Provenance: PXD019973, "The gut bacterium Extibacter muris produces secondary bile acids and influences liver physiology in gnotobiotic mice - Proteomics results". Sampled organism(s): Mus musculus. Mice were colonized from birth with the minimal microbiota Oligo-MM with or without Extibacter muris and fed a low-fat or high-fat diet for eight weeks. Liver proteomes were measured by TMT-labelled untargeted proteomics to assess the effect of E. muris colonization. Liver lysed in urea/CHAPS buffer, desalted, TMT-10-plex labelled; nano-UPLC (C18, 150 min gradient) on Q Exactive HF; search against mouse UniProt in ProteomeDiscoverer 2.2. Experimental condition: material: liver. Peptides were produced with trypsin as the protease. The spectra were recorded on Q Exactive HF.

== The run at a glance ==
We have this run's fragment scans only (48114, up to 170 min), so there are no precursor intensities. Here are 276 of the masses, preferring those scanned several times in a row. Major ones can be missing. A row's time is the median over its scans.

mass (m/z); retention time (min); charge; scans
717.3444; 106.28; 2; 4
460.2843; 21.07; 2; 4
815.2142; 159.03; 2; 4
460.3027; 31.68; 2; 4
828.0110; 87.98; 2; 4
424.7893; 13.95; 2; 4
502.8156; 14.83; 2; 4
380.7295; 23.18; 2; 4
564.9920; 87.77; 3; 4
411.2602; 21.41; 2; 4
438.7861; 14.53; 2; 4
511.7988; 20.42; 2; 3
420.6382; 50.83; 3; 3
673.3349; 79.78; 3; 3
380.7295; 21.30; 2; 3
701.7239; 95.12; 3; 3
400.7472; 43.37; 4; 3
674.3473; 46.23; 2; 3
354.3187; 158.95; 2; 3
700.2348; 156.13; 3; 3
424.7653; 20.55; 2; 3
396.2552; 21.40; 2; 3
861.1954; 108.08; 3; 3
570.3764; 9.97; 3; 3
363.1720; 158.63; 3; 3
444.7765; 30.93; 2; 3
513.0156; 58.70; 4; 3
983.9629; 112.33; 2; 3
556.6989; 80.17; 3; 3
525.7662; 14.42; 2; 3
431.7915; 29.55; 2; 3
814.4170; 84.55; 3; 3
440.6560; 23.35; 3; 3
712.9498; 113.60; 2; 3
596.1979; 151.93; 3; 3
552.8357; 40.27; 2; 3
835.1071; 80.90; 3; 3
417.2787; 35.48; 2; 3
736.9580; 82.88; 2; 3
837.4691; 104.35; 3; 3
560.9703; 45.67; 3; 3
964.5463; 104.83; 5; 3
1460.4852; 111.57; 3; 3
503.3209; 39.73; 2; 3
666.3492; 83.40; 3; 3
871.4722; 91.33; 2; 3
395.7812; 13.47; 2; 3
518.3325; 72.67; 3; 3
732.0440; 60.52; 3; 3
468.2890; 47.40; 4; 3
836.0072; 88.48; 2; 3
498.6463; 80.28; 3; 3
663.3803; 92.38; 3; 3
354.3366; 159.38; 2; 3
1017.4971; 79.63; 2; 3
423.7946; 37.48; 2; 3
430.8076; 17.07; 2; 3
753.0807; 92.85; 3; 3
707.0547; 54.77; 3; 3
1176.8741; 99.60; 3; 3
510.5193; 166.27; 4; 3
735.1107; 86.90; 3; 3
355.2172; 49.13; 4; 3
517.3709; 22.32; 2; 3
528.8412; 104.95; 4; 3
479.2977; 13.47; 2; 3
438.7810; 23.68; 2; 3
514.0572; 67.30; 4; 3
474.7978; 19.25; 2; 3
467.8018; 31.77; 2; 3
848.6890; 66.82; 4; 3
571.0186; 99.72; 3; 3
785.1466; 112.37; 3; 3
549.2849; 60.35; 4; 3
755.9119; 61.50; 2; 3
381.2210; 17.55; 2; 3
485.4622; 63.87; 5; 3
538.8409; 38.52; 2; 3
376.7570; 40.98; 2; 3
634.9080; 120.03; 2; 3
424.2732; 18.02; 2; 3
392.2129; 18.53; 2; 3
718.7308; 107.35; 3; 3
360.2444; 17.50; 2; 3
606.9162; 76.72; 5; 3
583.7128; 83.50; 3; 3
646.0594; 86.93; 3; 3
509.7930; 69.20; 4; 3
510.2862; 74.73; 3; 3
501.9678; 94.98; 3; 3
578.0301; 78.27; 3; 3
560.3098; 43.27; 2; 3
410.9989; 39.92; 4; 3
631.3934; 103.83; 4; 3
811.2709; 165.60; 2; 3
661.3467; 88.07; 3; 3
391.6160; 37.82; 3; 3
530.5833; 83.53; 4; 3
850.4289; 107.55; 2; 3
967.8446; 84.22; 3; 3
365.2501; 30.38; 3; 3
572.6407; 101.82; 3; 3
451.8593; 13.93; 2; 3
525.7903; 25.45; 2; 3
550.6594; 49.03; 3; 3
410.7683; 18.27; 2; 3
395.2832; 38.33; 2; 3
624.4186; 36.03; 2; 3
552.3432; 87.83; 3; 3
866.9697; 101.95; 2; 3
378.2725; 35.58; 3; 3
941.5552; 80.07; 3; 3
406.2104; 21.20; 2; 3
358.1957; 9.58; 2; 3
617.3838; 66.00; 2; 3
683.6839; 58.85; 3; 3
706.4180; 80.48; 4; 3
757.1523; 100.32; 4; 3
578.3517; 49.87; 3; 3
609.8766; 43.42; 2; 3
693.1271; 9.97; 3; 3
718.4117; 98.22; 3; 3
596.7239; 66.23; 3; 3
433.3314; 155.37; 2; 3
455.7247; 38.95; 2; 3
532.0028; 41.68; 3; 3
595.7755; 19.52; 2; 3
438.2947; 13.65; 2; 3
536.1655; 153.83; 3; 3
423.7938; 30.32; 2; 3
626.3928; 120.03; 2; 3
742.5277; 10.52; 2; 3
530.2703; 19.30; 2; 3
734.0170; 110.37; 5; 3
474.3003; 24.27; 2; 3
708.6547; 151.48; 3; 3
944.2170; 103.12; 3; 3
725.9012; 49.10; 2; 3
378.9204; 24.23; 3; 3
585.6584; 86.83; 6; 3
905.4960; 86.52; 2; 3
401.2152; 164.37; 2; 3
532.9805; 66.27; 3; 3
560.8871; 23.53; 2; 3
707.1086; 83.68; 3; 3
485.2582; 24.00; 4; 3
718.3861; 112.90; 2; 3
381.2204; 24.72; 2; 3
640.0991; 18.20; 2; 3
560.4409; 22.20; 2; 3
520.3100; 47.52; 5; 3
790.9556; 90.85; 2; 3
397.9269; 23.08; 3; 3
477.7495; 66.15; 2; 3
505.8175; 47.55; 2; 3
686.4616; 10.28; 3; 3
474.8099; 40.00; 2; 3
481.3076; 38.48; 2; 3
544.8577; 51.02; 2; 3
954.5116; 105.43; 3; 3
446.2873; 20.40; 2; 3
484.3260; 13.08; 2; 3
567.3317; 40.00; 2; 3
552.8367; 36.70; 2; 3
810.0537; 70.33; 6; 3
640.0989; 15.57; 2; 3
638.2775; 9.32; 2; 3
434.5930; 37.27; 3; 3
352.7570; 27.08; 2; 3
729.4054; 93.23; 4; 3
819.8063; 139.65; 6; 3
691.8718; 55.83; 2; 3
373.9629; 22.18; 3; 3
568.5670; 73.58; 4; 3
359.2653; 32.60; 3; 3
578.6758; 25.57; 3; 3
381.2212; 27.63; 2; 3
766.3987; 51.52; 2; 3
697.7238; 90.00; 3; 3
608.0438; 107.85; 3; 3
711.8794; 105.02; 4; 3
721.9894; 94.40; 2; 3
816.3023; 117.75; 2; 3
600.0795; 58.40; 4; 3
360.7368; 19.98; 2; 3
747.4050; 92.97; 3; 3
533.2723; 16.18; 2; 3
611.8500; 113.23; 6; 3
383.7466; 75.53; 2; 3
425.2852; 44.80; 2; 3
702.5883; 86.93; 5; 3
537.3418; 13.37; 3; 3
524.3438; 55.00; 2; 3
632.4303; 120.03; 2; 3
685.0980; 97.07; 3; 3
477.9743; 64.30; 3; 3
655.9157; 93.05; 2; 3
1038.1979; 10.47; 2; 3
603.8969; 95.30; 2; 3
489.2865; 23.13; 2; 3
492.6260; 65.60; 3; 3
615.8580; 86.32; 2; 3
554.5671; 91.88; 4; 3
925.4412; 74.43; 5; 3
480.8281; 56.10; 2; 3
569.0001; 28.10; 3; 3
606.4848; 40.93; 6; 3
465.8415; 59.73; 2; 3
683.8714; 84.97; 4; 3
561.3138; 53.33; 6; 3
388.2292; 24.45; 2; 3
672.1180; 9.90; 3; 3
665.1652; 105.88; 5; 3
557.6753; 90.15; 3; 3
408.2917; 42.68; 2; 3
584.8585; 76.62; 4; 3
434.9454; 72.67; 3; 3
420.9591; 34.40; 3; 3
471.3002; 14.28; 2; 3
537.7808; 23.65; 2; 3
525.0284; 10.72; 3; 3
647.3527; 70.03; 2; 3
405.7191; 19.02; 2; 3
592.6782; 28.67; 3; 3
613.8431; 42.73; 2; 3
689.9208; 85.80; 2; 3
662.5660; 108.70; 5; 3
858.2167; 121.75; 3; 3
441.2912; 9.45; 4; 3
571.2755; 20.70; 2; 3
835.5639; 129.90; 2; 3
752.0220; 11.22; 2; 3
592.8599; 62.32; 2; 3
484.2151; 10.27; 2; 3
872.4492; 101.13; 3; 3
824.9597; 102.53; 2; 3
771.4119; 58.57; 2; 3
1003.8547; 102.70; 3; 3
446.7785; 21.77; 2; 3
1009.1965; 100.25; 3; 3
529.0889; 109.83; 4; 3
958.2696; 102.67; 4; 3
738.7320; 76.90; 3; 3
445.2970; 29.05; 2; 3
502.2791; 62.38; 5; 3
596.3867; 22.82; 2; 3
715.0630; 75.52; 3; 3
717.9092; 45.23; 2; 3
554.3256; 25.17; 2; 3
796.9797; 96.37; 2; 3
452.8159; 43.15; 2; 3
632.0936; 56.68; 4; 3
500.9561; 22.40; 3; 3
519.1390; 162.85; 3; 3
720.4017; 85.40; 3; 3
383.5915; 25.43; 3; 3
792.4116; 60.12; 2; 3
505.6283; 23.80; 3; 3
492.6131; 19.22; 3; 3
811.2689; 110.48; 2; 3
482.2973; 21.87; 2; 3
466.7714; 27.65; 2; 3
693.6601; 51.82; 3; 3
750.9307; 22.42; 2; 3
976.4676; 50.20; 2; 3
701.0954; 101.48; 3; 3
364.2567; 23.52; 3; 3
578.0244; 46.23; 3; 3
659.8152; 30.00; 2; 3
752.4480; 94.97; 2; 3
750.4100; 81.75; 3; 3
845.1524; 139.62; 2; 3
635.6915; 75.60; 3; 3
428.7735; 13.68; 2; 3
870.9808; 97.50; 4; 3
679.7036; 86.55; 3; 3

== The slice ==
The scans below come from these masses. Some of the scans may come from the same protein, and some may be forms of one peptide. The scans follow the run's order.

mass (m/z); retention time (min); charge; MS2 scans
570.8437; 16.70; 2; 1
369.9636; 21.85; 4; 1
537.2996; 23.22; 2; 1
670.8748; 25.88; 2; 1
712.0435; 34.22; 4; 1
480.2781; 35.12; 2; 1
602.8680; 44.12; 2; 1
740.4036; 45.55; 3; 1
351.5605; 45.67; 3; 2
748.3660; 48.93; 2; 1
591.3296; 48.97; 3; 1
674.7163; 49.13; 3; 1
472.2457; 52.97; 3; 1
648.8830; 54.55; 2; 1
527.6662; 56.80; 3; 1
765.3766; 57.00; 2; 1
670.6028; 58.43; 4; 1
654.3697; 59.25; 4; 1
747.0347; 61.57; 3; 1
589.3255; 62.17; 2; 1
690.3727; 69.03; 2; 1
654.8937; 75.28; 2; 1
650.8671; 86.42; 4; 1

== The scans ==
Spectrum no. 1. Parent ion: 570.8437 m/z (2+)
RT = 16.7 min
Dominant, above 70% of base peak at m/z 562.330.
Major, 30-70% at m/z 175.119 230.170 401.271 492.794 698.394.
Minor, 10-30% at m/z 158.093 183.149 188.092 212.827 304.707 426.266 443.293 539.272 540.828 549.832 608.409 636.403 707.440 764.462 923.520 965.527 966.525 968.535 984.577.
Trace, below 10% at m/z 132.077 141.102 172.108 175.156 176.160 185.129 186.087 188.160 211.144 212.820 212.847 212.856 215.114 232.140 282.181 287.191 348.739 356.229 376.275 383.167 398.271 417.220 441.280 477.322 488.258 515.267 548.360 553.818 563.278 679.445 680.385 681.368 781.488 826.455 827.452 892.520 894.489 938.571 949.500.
What each peak is: y1 +R 175.119, y2 +G 232.140, y4 +GQ 417.220, y5 +A 488.258, y7 +PI 698.394, b1 +(tmt)-G 287.191, b2 +R 443.293, b6 781.488, y1-NH3 158.093, y2-NH3 215.114, y7-NH3 681.368, b2-NH3 426.266, b4-NH3 636.403, b5-NH3 707.440, b6-NH3 764.462, b7-NH3 892.520, precursor-NH3++ 562.330, internal-PI-CO 183.149, internal-IA 185.129, internal-GQ 186.087, internal-PI 211.144, internal-PIA 282.181, intact tag 230.170
Match: (tmt)-GRPIAGQGR, 99%
Protein: Copper chaperone for superoxide dismutase (Ccs, Q9WU84)

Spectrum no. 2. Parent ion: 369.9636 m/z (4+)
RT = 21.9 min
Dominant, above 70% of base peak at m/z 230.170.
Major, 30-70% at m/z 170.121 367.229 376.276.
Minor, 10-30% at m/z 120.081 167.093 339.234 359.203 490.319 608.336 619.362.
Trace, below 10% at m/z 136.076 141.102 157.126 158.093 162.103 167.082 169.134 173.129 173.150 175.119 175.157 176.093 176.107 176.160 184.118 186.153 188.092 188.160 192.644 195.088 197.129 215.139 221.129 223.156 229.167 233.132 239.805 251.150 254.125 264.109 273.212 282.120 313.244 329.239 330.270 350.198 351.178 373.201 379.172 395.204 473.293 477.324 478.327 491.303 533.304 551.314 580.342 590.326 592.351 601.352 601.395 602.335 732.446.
What each peak is: y1 +K(tmt) 376.276, y2 +N 490.319, y3 +E 619.362, y4 +L 732.446, b1 +(tmt)-H 367.229, b1++ 184.118, b3 +PS 551.314, b4 +G 608.336, b5++ +H 373.201, y2-NH3 473.293, y3-H2O 601.352, y3-NH3 602.335, b3-H2O 533.304, b4-H2O 590.326, a1 339.234, a4 580.342, internal-SGH-H2O 264.109, internal-SGH 282.120, internal-PSGH 379.172, internal-SGHL 395.204, intact tag 230.170
Match: (tmt)-HPSGHLENK(tmt), 99%
Protein: Alpha-aminoadipic semialdehyde synthase, mitochondrial (Aass, Q99K67)

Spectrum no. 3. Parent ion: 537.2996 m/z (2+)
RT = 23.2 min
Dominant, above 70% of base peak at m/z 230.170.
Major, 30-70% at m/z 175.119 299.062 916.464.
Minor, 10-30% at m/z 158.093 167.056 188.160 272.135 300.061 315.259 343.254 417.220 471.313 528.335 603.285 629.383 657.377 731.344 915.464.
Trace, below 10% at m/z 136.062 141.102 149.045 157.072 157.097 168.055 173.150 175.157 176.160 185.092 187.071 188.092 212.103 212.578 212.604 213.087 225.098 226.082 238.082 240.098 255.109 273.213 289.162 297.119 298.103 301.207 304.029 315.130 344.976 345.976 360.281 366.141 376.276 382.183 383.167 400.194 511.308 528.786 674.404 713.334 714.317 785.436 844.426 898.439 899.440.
What each peak is: y1 +R 175.119, y2 +N 289.162, y3 +Q 417.220, y5 +GE 603.285, y6 +Q 731.344, b1 +(tmt)-I 343.254, b2 +Q 471.313, b3 +G 528.335, b4 +E 657.377, b5 +Q 785.436, y1-NH3 158.093, y2-NH3 272.135, y3-NH3 400.194, y6-H2O 713.334, y6-NH3 714.317, b3-NH3 511.308, a1 315.259, a4 629.383, precursor-NH3++ 528.786, internal-QGE-H2O 297.119, internal-QGE 315.130, intact tag 230.170
Match: (tmt)-IQGEQNR, 99%
Protein: C-type lectin domain family 4 member F (Clec4f, P70194)

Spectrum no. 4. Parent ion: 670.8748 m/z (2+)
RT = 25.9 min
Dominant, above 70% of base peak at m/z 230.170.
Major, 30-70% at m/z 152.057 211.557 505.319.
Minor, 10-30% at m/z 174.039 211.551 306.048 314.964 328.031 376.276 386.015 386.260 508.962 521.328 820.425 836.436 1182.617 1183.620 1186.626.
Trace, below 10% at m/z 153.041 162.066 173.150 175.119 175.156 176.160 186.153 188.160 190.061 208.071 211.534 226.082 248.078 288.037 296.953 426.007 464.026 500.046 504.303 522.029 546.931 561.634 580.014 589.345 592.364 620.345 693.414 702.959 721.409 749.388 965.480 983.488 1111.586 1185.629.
What each peak is: y1 +K(tmt) 376.276, y2 +E 505.319, y3 +D 620.345, y4 +E 749.388, y5 +A 820.425, y6++ +K(tmt) 589.345, b2 +YK(tmt) 521.328, b3 +A 592.364, b4 +E 721.409, b5 +D 836.436, b6 +E 965.480, b2-NH3 504.303, a4 693.414, intact tag 230.170
Match: YK(tmt)AEDEK(tmt), 99%
Protein: Heat shock cognate 71 kDa protein (Hspa8, P63017)

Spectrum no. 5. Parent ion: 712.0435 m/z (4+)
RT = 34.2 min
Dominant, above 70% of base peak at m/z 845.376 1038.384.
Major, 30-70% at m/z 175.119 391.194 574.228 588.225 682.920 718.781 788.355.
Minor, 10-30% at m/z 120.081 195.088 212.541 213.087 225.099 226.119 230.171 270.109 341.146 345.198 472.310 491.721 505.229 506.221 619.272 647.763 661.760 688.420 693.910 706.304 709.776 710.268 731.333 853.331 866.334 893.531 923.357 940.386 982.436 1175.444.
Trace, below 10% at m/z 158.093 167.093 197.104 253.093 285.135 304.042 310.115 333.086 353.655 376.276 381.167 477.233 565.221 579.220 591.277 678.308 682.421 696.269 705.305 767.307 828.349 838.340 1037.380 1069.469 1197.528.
What each peak is: y1 +R 175.119, y3 +TD 391.194, y4 +D 506.221, y6 +PQ 731.333, y7 +G 788.355, y8 +G 845.376, y9 +H 982.436, y9++ 491.721, y10 +S 1069.469, y12 +GA 1197.528, y14++ +PD 705.305, b1 +(tmt)-D 345.198, b2 +C(cam) 505.229, b3 +N 619.272, b4 +S 706.304, b5 +C(cam) 866.334, b6 +G 923.357, b7 +D 1038.384, b8 +H 1175.444, b8++ 588.225, b9++ +F 661.760, b10++ +N 718.781, b11++ +P 767.307, b13++ +DG 853.331, y1-NH3 158.093, y8-NH3 828.349, b8-H2O++ 579.220, b10-H2O++ 709.776, b10-NH3++ 710.268, a2 477.233, a3 591.277, a4 678.308, a5 838.340, internal-HG-CO 167.093, internal-HG 195.088, internal-SH-CO 197.104, internal-PD 213.087, internal-SH 225.099, internal-PQ 226.119, internal-DH 253.093, internal-PDG 270.109, internal-HF 285.135, internal-GDH 310.115, internal-C(cam)GD 333.086, internal-PQD 341.146, immonium F 120.081, intact tag 230.171
Match: (tmt)-DC(cam)NSC(cam)GDHFNPDGASHGGPQDTDR, 99%
Protein: Copper chaperone for superoxide dismutase (Ccs, Q9WU84)

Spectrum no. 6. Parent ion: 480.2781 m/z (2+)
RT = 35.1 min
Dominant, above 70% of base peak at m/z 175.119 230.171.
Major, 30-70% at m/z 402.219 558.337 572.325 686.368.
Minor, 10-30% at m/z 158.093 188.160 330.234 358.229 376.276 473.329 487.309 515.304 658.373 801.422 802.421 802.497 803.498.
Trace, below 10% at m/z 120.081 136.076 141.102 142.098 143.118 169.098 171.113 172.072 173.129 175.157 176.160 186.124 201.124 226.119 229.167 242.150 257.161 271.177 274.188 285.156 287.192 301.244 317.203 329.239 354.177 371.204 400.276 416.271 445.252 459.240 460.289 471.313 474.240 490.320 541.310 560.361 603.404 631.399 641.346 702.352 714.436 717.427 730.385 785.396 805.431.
What each peak is: y1 +R 175.119, y2 +V 274.188, y4 +GN 445.252, y5 +L 558.337, b1 +(tmt)-G 287.192, b2 +D 402.219, b3 +L 515.304, b4 +G 572.325, b5 +N 686.368, y1-NH3 158.093, y2-NH3 257.161, y3-NH3 371.204, y5-NH3 541.310, a3 487.309, a5 658.373, internal-LG-CO 143.118, internal-LG 171.113, internal-GN 172.072, internal-LGN 285.156, intact tag 230.171
Match: (tmt)-GDLGNVR, 99%
Protein: Copper chaperone for superoxide dismutase (Ccs, Q9WU84)

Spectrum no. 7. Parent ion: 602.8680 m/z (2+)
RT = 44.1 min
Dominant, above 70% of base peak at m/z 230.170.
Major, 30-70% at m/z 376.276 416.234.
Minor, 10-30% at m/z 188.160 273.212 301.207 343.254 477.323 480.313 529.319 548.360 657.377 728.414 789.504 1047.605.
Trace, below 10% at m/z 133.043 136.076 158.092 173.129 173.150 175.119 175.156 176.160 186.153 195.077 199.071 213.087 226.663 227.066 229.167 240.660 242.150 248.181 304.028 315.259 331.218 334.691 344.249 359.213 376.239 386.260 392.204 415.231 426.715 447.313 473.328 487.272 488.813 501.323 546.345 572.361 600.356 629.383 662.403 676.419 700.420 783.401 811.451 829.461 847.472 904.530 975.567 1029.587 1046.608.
What each peak is: y1 +K(tmt) 376.276, y2 +T 477.323, y3 +A 548.360, y4 +Q 676.419, y5 +L 789.504, y6 +D 904.530, b1 +(tmt)-A 301.207, b2 +D 416.234, b3 +L 529.319, b4 +Q 657.377, b5 +A 728.414, b6 +T 829.461, b6-H2O 811.451, a1 273.212, a3 501.323, a4 629.383, a5 700.420, internal-LQ 242.150, intact tag 230.170
Match: (tmt)-ADLQATK(tmt), 99%
Protein: C-type lectin domain family 4 member F (Clec4f, P70194)

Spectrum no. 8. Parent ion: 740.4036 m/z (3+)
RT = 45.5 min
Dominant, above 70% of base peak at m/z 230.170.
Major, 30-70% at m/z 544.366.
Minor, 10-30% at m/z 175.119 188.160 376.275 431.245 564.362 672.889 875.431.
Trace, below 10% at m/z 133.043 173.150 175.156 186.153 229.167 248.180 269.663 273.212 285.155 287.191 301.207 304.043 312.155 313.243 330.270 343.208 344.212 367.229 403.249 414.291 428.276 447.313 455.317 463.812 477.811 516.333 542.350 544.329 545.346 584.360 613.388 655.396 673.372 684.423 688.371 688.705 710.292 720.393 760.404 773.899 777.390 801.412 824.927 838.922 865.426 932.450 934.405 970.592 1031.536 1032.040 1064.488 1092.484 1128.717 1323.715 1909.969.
What each peak is: y1 +K(tmt) 376.275, y2 +A 447.313, y3 +P 544.366, y6++ +PK(tmt)E 564.362, y8++ +GC(cam) 672.889, b1 +(tmt)-G 287.191, b2 +G 344.212, b3 +S 431.245, b4 +L 544.329, b5 +E 673.372, b6 +S 760.404, b7 +D 875.431, b8 +G 932.450, b9 +C(cam) 1092.484, b11++ +PK(tmt) 773.899, y4-H2O 655.396, a3 403.249, a4 516.333, a9 1064.488, internal-PK(tmt)E 584.360, immonium C(cam) 133.043, intact tag 230.170
Match: (tmt)-GGSLESDGC(cam)PK(tmt)EPAK(tmt), 99%
Protein: Methyl-CpG-binding protein 2 (Mecp2, Q9Z2D6)

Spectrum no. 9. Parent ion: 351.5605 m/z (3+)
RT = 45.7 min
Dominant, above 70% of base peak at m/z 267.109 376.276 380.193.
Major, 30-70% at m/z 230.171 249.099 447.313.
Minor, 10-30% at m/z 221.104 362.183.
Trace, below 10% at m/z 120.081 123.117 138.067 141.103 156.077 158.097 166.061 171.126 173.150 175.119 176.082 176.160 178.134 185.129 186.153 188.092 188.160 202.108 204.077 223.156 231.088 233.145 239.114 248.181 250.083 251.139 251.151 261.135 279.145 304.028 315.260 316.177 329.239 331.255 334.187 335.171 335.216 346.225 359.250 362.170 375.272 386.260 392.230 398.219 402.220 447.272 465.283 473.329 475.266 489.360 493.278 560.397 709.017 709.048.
What each peak is: y1 +K(tmt) 376.276, y2 +A 447.313, y3 +L 560.397, b2 +EH 267.109, b3 +L 380.193, b4 +L 493.278, y1-NH3 359.250, b2-H2O 249.099, b3-H2O 362.183, b4-H2O 475.266, a2 239.114, a4 465.283, internal-LA 185.129, internal-HL-CO 223.156, internal-HL 251.151, intact tag 230.171
Match: EHLLLAK(tmt), 98%
Protein: Elongation factor Tu, mitochondrial (Tufm, Q8BFR5)

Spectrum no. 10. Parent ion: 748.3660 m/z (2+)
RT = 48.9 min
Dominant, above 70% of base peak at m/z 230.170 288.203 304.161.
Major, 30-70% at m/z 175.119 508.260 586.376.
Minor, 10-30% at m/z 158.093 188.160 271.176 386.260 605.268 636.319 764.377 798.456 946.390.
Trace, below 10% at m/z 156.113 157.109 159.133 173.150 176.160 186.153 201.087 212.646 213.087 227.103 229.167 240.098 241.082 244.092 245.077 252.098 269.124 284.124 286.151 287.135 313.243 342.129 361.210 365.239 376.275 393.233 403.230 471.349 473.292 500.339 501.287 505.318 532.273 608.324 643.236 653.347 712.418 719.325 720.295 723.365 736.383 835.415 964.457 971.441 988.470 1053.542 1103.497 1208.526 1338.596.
What each peak is: y1 +R 175.119, y2 +L 288.203, y3 +D 403.230, y4 +E 532.273, y8 988.470, y9 +D 1103.497, b1 +(tmt)-Y 393.233, b2 +D 508.260, b3 +Q 636.319, b4 +Q 764.377, b5 +A 835.415, b6 +E 964.457, b8 +ED 1208.526, y1-H2O 157.109, y1-NH3 158.093, y2-NH3 271.176, y8-NH3 971.441, a1 365.239, a3 608.324, a4 736.383, intact tag 230.170
Match: (tmt)-YDQQAEEDLR, 99%
Protein: Calponin-3 (Cnn3, Q9DAW9)

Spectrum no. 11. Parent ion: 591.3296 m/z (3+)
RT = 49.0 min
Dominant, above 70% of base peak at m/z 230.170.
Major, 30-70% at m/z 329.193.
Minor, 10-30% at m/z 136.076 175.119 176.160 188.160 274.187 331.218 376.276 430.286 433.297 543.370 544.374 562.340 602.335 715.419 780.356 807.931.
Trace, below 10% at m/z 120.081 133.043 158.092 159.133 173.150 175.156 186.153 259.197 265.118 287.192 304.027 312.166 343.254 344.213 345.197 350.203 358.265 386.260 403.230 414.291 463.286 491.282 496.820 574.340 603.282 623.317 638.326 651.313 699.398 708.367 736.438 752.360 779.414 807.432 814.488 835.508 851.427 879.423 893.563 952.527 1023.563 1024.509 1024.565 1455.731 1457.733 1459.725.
What each peak is: y1 +K(tmt) 376.276, y3 +C(cam)K(tmt) 893.563, y4++ +V 496.820, b1 +(tmt)-G 287.192, b2 +G 344.213, b3 +F 491.282, b4 +C(cam) 651.313, b5 +E 780.356, b6 +V 879.423, y1-H2O 358.265, a1 259.197, a3 463.286, a4 623.317, a5 752.360, a6 851.427, immonium F 120.081, immonium C(cam) 133.043, intact tag 230.170
Match: (tmt)-GGFC(cam)EVC(cam)K(tmt)K(tmt), 90%
Protein: Prosaposin (Psap, Q61207)

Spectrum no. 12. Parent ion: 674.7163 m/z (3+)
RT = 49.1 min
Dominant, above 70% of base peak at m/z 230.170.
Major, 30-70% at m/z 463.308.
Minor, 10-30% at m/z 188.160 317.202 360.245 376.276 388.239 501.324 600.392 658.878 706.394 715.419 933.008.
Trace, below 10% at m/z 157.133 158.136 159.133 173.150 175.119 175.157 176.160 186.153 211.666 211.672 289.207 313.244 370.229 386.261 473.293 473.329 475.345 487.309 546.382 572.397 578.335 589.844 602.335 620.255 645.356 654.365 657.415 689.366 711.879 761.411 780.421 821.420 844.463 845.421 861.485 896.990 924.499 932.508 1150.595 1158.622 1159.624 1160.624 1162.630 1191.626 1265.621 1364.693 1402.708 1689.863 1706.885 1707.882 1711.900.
What each peak is: y1 +K(tmt) 376.276, y2 +S 463.308, y3 +D 578.335, y4 +Q 706.394, y5 +D 821.420, y6++ +K(tmt) 589.844, y7++ +E 654.365, y8++ +D 711.879, y9++ +V 761.411, b1 +(tmt)-S 317.202, b2 +A 388.239, b3 +L 501.324, b4 +V 600.392, b5 +D 715.419, b6 +E 844.463, b8++ +K(tmt)D 658.878, b10++ +QD 780.421, y4-NH3 689.366, y7-H2O++ 645.356, b2-H2O 370.229, a1 289.207, a2 360.245, a3 473.329, a4 572.397, internal-K(tmt)D 473.293, internal-EK(tmt) 487.309, internal-DEK(tmt) 602.335, intact tag 230.170
Match: (tmt)-SALVDEK(tmt)DQDSK(tmt), 99%
Protein: Glutaredoxin-related protein 5, mitochondrial (Glrx5, Q80Y14)

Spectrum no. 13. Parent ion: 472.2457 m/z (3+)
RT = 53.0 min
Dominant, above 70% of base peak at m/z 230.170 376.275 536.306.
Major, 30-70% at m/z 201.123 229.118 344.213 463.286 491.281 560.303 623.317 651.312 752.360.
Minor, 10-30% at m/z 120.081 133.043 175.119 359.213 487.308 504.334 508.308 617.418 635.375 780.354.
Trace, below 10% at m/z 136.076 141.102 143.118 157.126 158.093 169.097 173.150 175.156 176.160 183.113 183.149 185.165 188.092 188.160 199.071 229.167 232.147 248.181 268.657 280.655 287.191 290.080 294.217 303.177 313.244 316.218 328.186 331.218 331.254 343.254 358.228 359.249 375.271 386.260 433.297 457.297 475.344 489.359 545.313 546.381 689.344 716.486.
Relative to scan 11, the neutral mass is about 357.25 Da lighter. Recurring here: that scan's b1, b2, b3, b4, b5 and y1. Moved by the same mass: that scan's y3 to 536.306 (y2 here).
What each peak is: y1 +K(tmt) 376.275, y2 +C(cam) 536.306, y2++ 268.657, y3 +V 635.375, b1 +(tmt)-G 287.191, b2 +G 344.213, b3 +F 491.281, b4 +C(cam) 651.312, b5 +E 780.354, y1-NH3 359.249, a2 316.218, a3 463.286, a4 623.317, a5 752.360, internal-EV-CO 201.123, internal-EV 229.118, internal-C(cam)E 290.080, immonium F 120.081, immonium C(cam) 133.043, intact tag 230.170
Match: (tmt)-GGFC(cam)EVC(cam)K(tmt), 99%
Protein: Prosaposin (Psap, Q61207)

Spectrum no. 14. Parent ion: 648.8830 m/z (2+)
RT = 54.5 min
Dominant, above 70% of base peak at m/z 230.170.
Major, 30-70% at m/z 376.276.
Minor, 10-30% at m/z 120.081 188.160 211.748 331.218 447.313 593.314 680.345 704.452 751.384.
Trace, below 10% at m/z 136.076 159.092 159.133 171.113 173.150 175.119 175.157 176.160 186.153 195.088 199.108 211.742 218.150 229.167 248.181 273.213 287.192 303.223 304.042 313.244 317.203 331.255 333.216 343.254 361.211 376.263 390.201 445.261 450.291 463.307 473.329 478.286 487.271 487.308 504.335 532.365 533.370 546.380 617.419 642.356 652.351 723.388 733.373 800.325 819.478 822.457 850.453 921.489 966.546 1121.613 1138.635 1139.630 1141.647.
What each peak is: y1 +K(tmt) 376.276, y2 +A 447.313, y3 +V 546.380, y4 +A 617.419, y5 +S 704.452, y6 +D 819.478, y7 +F 966.546, b1 +(tmt)-T 331.218, b2 +F 478.286, b3 +D 593.314, b4 +S 680.345, b5 +A 751.384, b6 +V 850.453, b7 +A 921.489, b5-H2O 733.373, a1 303.223, a2 450.291, a4 652.351, a5 723.388, a6 822.457, internal-AV 171.113, immonium F 120.081, intact tag 230.170
Match: (tmt)-TFDSAVAK(tmt), 99%
Protein: MICOS complex subunit Mic60 (Immt, Q8CAQ8)

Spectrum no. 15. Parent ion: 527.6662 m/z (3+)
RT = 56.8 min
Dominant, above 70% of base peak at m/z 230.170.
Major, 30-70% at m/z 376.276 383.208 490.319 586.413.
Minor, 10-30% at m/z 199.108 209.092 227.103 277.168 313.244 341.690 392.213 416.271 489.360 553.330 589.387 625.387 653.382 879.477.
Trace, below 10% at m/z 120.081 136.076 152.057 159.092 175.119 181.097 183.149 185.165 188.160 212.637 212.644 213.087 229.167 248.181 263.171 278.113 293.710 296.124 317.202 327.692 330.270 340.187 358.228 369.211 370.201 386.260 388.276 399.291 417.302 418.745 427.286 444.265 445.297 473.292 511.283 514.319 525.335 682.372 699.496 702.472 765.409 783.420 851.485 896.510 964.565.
What each peak is: y1 +K(tmt) 376.276, y2 +I 489.360, y3 +P 586.413, y3++ 293.710, y4 +L 699.496, b1 +(tmt)-S 317.202, b2 +V 416.271, b3 +H 553.330, b3++ 277.168, b4 +E 682.372, b4++ 341.690, b5 +T 783.420, b5++ 392.213, b5-H2O 765.409, b5-H2O++ 383.208, a2 388.276, a3 525.335, intact tag 230.170
Match: (tmt)-SVHETVLPIK(tmt), 99%
Protein: Methyl-CpG-binding protein 2 (Mecp2, Q9Z2D6)

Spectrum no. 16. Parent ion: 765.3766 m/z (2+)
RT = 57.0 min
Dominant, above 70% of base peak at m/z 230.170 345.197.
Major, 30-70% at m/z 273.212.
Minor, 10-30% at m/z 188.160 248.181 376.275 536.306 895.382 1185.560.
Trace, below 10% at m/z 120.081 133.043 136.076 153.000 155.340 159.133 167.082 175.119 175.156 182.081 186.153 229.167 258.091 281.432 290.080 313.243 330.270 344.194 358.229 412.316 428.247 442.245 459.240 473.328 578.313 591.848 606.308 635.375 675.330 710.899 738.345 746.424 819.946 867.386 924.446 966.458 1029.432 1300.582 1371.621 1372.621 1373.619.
Relative to scan 13, the neutral mass is about 115.02 Da heavier. Recurring here: that scan's y1, y2 and y3. Moved by the same mass: scan 13's b2 to 459.240 (b3 here), b3 to 606.308 (b4 here), b5 to 895.382 (b6 here).
What each peak is: y1 +K(tmt) 376.275, y2 +C(cam) 536.306, y3 +V 635.375, y5 +C(cam)E 924.446, y8 +GGF 1185.560, b1 +(tmt)-N(deam) 345.197, b3 +GG 459.240, b4 +F 606.308, b6 +C(cam)E 895.382, a4 578.313, a6 867.386, immonium F 120.081, immonium C(cam) 133.043, intact tag 230.170
Match: (tmt)-N(deam)GGFC(cam)EVC(cam)K(tmt), 99%
Protein: Prosaposin (Psap, Q61207)

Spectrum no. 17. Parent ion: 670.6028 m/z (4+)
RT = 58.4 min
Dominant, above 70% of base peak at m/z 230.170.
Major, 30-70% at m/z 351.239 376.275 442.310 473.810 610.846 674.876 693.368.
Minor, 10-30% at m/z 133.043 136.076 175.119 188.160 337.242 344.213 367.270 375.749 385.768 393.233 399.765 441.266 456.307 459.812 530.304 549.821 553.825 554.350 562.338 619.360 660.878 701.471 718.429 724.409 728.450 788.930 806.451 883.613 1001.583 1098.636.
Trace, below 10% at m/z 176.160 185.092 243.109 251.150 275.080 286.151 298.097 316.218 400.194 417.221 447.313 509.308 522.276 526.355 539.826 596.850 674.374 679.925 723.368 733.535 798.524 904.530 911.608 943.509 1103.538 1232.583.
What each peak is: y1 +R 175.119, y3 +NQ 417.221, y4 +L 530.304, y5 +Y 693.368, y6 +L 806.451, y7 +H 943.509, y8 +C(cam) 1103.538, y9 +E 1232.583, b1 +(tmt)-Y 393.233, b2++ +K(tmt) 375.749, b4++ +PV 473.810, b5++ +C(cam) 553.825, b6++ +N 610.846, b7++ +Q 674.876, b8++ +V 724.409, b9++ +E 788.930, y2-NH3 286.151, y3-NH3 400.194, immonium C(cam) 133.043, immonium Y 136.076, intact tag 230.170
Match: (tmt)-YK(tmt)PVC(cam)NQVEC(cam)HLYLNQR, 99%
Protein: Aldo-keto reductase family 1 member C13 (Akr1c13, Q8VC28)

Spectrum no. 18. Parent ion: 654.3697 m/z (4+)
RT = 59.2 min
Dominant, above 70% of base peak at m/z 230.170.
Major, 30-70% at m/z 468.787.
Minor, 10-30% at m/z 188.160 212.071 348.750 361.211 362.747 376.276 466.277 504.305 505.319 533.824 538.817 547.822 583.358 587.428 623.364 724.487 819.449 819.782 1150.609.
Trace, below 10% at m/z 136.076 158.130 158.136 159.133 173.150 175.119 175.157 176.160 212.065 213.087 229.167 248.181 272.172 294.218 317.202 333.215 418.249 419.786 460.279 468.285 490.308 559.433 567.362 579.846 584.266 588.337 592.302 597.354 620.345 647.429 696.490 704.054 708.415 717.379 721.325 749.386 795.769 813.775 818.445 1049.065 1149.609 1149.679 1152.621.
Against scan 4, this peptide measures about 1273.71 Da heavier. Shared peaks include scan 4's y1, y2, y3 and y4.
What each peak is: y1 +K(tmt) 376.276, y2 +E 505.319, y3 +D 620.345, y4 +E 749.386, b1 +(tmt)-M 361.211, b2 +V 460.279, b3 +Q 588.337, b4 +E 717.379, b12+++ 704.054, a1 333.215, immonium Y 136.076, intact tag 230.170
Match: (tmt)-MVQEAEK(tmt)YK(tmt)AEDEK(tmt), 90%
Protein: Heat shock cognate 71 kDa protein (Hspa8, P63017)

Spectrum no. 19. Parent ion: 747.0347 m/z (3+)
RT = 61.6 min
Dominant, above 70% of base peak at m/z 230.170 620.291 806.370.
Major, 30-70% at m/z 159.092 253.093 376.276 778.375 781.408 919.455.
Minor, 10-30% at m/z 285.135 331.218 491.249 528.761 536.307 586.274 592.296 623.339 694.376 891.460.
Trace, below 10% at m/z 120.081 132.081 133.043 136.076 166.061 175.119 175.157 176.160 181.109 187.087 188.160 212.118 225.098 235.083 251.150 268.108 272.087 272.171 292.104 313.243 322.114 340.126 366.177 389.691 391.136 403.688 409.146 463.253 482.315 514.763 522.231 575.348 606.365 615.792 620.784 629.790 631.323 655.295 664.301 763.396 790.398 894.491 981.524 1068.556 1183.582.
What each peak is: y1 +K(tmt) 376.276, y2 +C(cam) 536.307, y3 +S 623.339, y4 +A 694.376, y5 +S 781.408, y6 +L 894.491, y7 +S 981.524, y8 +S 1068.556, y9 +D 1183.582, y9++ 592.296, b1 +(tmt)-T 331.218, b2 +C(cam) 491.249, b3 +E 620.291, b4 +W 806.370, b5 +I 919.455, b6++ +H 528.761, b7++ +D 586.274, b8++ +S 629.790, y5-H2O 763.396, b8-H2O++ 620.784, b9-H2O++ 664.301, a2 463.253, a4 778.375, a5 891.460, internal-HD-CO 225.098, internal-IH 251.150, internal-HD 253.093, internal-HDS-H2O 322.114, internal-HDS 340.126, internal-IHD 366.177, immonium C(cam) 133.043, immonium W 159.092, intact tag 230.170
Match: (tmt)-TC(cam)EWIHDSSLSASC(cam)K(tmt), 99%
Protein: Prosaposin (Psap, Q61207)

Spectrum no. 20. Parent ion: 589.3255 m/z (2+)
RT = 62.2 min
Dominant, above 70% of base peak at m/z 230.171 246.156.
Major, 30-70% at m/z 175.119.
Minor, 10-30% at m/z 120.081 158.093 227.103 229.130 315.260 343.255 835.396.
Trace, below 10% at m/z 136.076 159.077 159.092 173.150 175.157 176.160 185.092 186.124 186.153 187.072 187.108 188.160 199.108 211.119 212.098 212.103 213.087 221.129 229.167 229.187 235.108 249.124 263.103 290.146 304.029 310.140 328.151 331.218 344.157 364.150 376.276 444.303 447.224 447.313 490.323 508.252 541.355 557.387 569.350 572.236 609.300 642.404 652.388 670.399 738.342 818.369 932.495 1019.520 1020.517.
What each peak is: y1 +R 175.119, y2 +A 246.156, y4 +FD 508.252, y7 +TPE 835.396, b1 +(tmt)-L 343.255, b2 +T 444.303, b3 +P 541.355, b4 +E 670.399, b6 +FD 932.495, y1-NH3 158.093, y2-NH3 229.130, y3-NH3 344.157, y7-NH3 818.369, b4-H2O 652.388, a1 315.260, a4 642.404, internal-DA-CO 159.077, internal-DA 187.072, internal-TP 199.108, internal-PE 227.103, internal-FD-CO 235.108, internal-FD 263.103, internal-TPE-H2O 310.140, internal-TPE 328.151, immonium F 120.081, intact tag 230.171
Match: (tmt)-LTPEFDAR, 45%; (tmt)-LTPEDFAR, 30%
The order of two neighbouring residues is in doubt.

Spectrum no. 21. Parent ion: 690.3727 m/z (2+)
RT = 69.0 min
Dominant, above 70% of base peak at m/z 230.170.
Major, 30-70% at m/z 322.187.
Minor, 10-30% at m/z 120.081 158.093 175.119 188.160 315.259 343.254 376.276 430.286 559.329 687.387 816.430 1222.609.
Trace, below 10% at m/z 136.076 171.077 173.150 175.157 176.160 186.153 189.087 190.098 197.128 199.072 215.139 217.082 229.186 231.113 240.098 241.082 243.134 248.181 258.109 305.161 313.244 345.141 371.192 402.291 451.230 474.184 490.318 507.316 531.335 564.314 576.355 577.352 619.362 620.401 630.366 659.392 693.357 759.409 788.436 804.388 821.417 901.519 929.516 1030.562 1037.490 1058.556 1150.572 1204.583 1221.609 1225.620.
What each peak is: y1 +R 175.119, y2 +F 322.187, y3 +E 451.230, y4 +L 564.314, y5 +E 693.357, y6 +Q 821.417, y8 +SE 1037.490, b1 +(tmt)-L 343.254, b2 +S 430.286, b3 +E 559.329, b4 +Q 687.387, b5 +E 816.430, b6 +L 929.516, b7 +E 1058.556, y1-NH3 158.093, y2-NH3 305.161, y6-NH3 804.388, a1 315.259, a2 402.291, a3 531.335, a4 659.392, a5 788.436, a6 901.519, a7 1030.562, internal-SE-CO 189.087, internal-SE-H2O 199.072, internal-EL-CO 215.139, internal-SE 217.082, internal-EQ-H2O 240.098, internal-EL 243.134, internal-EQ 258.109, internal-SEQ 345.141, internal-QEL 371.192, internal-SEQE 474.184, immonium F 120.081, intact tag 230.170
Match: (tmt)-LSEQELEFR, 99%
Protein: MICOS complex subunit Mic60 (Immt, Q8CAQ8)

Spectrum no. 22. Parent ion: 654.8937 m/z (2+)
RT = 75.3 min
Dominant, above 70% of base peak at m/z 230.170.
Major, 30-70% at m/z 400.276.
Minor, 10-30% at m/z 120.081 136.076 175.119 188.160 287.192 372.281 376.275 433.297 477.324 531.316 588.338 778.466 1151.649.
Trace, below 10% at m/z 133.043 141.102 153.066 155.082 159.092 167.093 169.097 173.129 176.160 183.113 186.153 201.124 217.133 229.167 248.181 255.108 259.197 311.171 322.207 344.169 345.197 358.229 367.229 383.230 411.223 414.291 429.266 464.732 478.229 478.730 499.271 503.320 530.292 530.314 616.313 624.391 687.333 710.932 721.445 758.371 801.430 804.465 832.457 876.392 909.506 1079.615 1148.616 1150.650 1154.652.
What each peak is: y1 +K(tmt) 376.275, y2 +T 477.324, y3 +F 624.391, y4 +P 721.445, y5 +G 778.466, y6 +M 909.506, b1 +(tmt)-G 287.192, b2 +L 400.276, b3 +M 531.316, b4 +G 588.338, b6 +PF 832.457, a1 259.197, a2 372.281, a3 503.320, a6 804.465, internal-GP 155.082, immonium F 120.081, intact tag 230.170
Match: (tmt)-GLMGPFTK(tmt), 99%
Protein: Alpha-aminoadipic semialdehyde synthase, mitochondrial (Aass, Q99K67)

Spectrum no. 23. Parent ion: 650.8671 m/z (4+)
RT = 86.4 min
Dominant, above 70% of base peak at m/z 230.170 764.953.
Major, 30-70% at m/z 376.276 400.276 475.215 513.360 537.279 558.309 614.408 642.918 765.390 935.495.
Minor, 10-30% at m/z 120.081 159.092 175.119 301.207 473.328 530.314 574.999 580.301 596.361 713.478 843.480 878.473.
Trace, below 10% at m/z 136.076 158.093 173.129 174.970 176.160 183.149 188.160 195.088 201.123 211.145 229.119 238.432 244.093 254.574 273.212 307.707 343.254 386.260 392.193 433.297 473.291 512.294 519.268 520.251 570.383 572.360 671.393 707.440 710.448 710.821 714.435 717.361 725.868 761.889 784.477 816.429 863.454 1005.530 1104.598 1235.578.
What each peak is: y1 +R 175.119, y4 +QFS 537.279, y6 +LD 765.390, y7 +I 878.473, y8 +G 935.495, b1 +(tmt)-A 301.207, b2 +V 400.276, b3 +L 513.360, b4 +T 614.408, b5 +V 713.478, b8++ +VK(tmt)D 642.918, b9++ +E 707.440, b10++ +D 764.953, b12+++ +HG 574.999, y1-NH3 158.093, y3-NH3 392.193, y4-H2O 519.268, y4-NH3 520.251, a1 273.212, internal-TV-CO 173.129, internal-HG 195.088, internal-TV 201.123, internal-LD 229.119, internal-DQ 244.093, internal-K(tmt)D 473.291, internal-VK(tmt)D 572.360, internal-K(tmt)DED 717.361, immonium F 120.081, intact tag 230.170
Match: (tmt)-AVLTVVK(tmt)DEDHGILDQFSR, 99%
Protein: PALM2-AKAP2 fusion protein (Pakap, O54931)

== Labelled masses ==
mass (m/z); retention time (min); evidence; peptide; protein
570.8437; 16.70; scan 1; (tmt)-GRPIAGQGR; Ccs
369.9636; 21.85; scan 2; (tmt)-HPSGHLENK(tmt); Aass
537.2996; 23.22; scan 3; (tmt)-IQGEQNR; Clec4f
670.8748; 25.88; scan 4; YK(tmt)AEDEK(tmt); Hspa8
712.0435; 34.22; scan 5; (tmt)-DC(cam)NSC(cam)GDHFNPDGASHGGPQDTDR; Ccs
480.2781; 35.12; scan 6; (tmt)-GDLGNVR; Ccs
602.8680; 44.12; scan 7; (tmt)-ADLQATK(tmt); Clec4f
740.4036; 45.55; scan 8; (tmt)-GGSLESDGC(cam)PK(tmt)EPAK(tmt); Mecp2
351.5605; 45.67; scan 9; EHLLLAK(tmt); Tufm
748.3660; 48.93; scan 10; (tmt)-YDQQAEEDLR; Cnn3
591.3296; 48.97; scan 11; (tmt)-GGFC(cam)EVC(cam)K(tmt)K(tmt); Psap
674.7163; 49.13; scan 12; (tmt)-SALVDEK(tmt)DQDSK(tmt); Glrx5
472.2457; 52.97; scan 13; (tmt)-GGFC(cam)EVC(cam)K(tmt); Psap
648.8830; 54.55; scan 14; (tmt)-TFDSAVAK(tmt); Immt
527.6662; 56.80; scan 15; (tmt)-SVHETVLPIK(tmt); Mecp2
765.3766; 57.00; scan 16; (tmt)-N(deam)GGFC(cam)EVC(cam)K(tmt); Psap
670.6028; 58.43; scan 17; (tmt)-YK(tmt)PVC(cam)NQVEC(cam)HLYLNQR; Akr1c13
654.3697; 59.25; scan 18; (tmt)-MVQEAEK(tmt)YK(tmt)AEDEK(tmt); Hspa8
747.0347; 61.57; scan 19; (tmt)-TC(cam)EWIHDSSLSASC(cam)K(tmt); Psap
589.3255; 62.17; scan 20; (tmt)-LTPEFDAR (only a guess); -
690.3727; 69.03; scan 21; (tmt)-LSEQELEFR; Immt
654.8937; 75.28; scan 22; (tmt)-GLMGPFTK(tmt); Aass
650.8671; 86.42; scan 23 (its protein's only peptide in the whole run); (tmt)-AVLTVVK(tmt)DEDHGILDQFSR; Pakap (rests on one peptide)

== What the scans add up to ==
- Scans 1, 5 and 6: 3 peptides of Copper chaperone for superoxide dismutase (Ccs, Q9WU84). These scans cover residues 140-163, 166-172 and 256-264 of its 274 residues.
- Scans 2 and 22: 2 peptides of Alpha-aminoadipic semialdehyde synthase, mitochondrial (Aass, Q99K67). These scans cover residues 846-854 and 894-901 of its 926 residues.
- Scans 3 and 7: 2 peptides of C-type lectin domain family 4 member F (Clec4f, P70194). These scans cover residues 369-375 and 381-387 of its 548 residues.
- Scans 4 and 18: 2 peptides of Heat shock cognate 71 kDa protein (Hspa8, P63017). These scans cover residues 518-531 of its 646 residues.
- Scans 8 and 15: 2 peptides of Methyl-CpG-binding protein 2 (Mecp2, Q9Z2D6). These scans cover residues 295-304 and 419-433 of its 484 residues.
- Scans 11, 13, 16 and 19: 4 peptides of Prosaposin (Psap, Q61207). These scans cover residues 93-107 and 438-447 of its 557 residues.
- Scans 14 and 21: 2 peptides of MICOS complex subunit Mic60 (Immt, Q8CAQ8). These scans cover residues 443-450 and 516-524 of its 757 residues.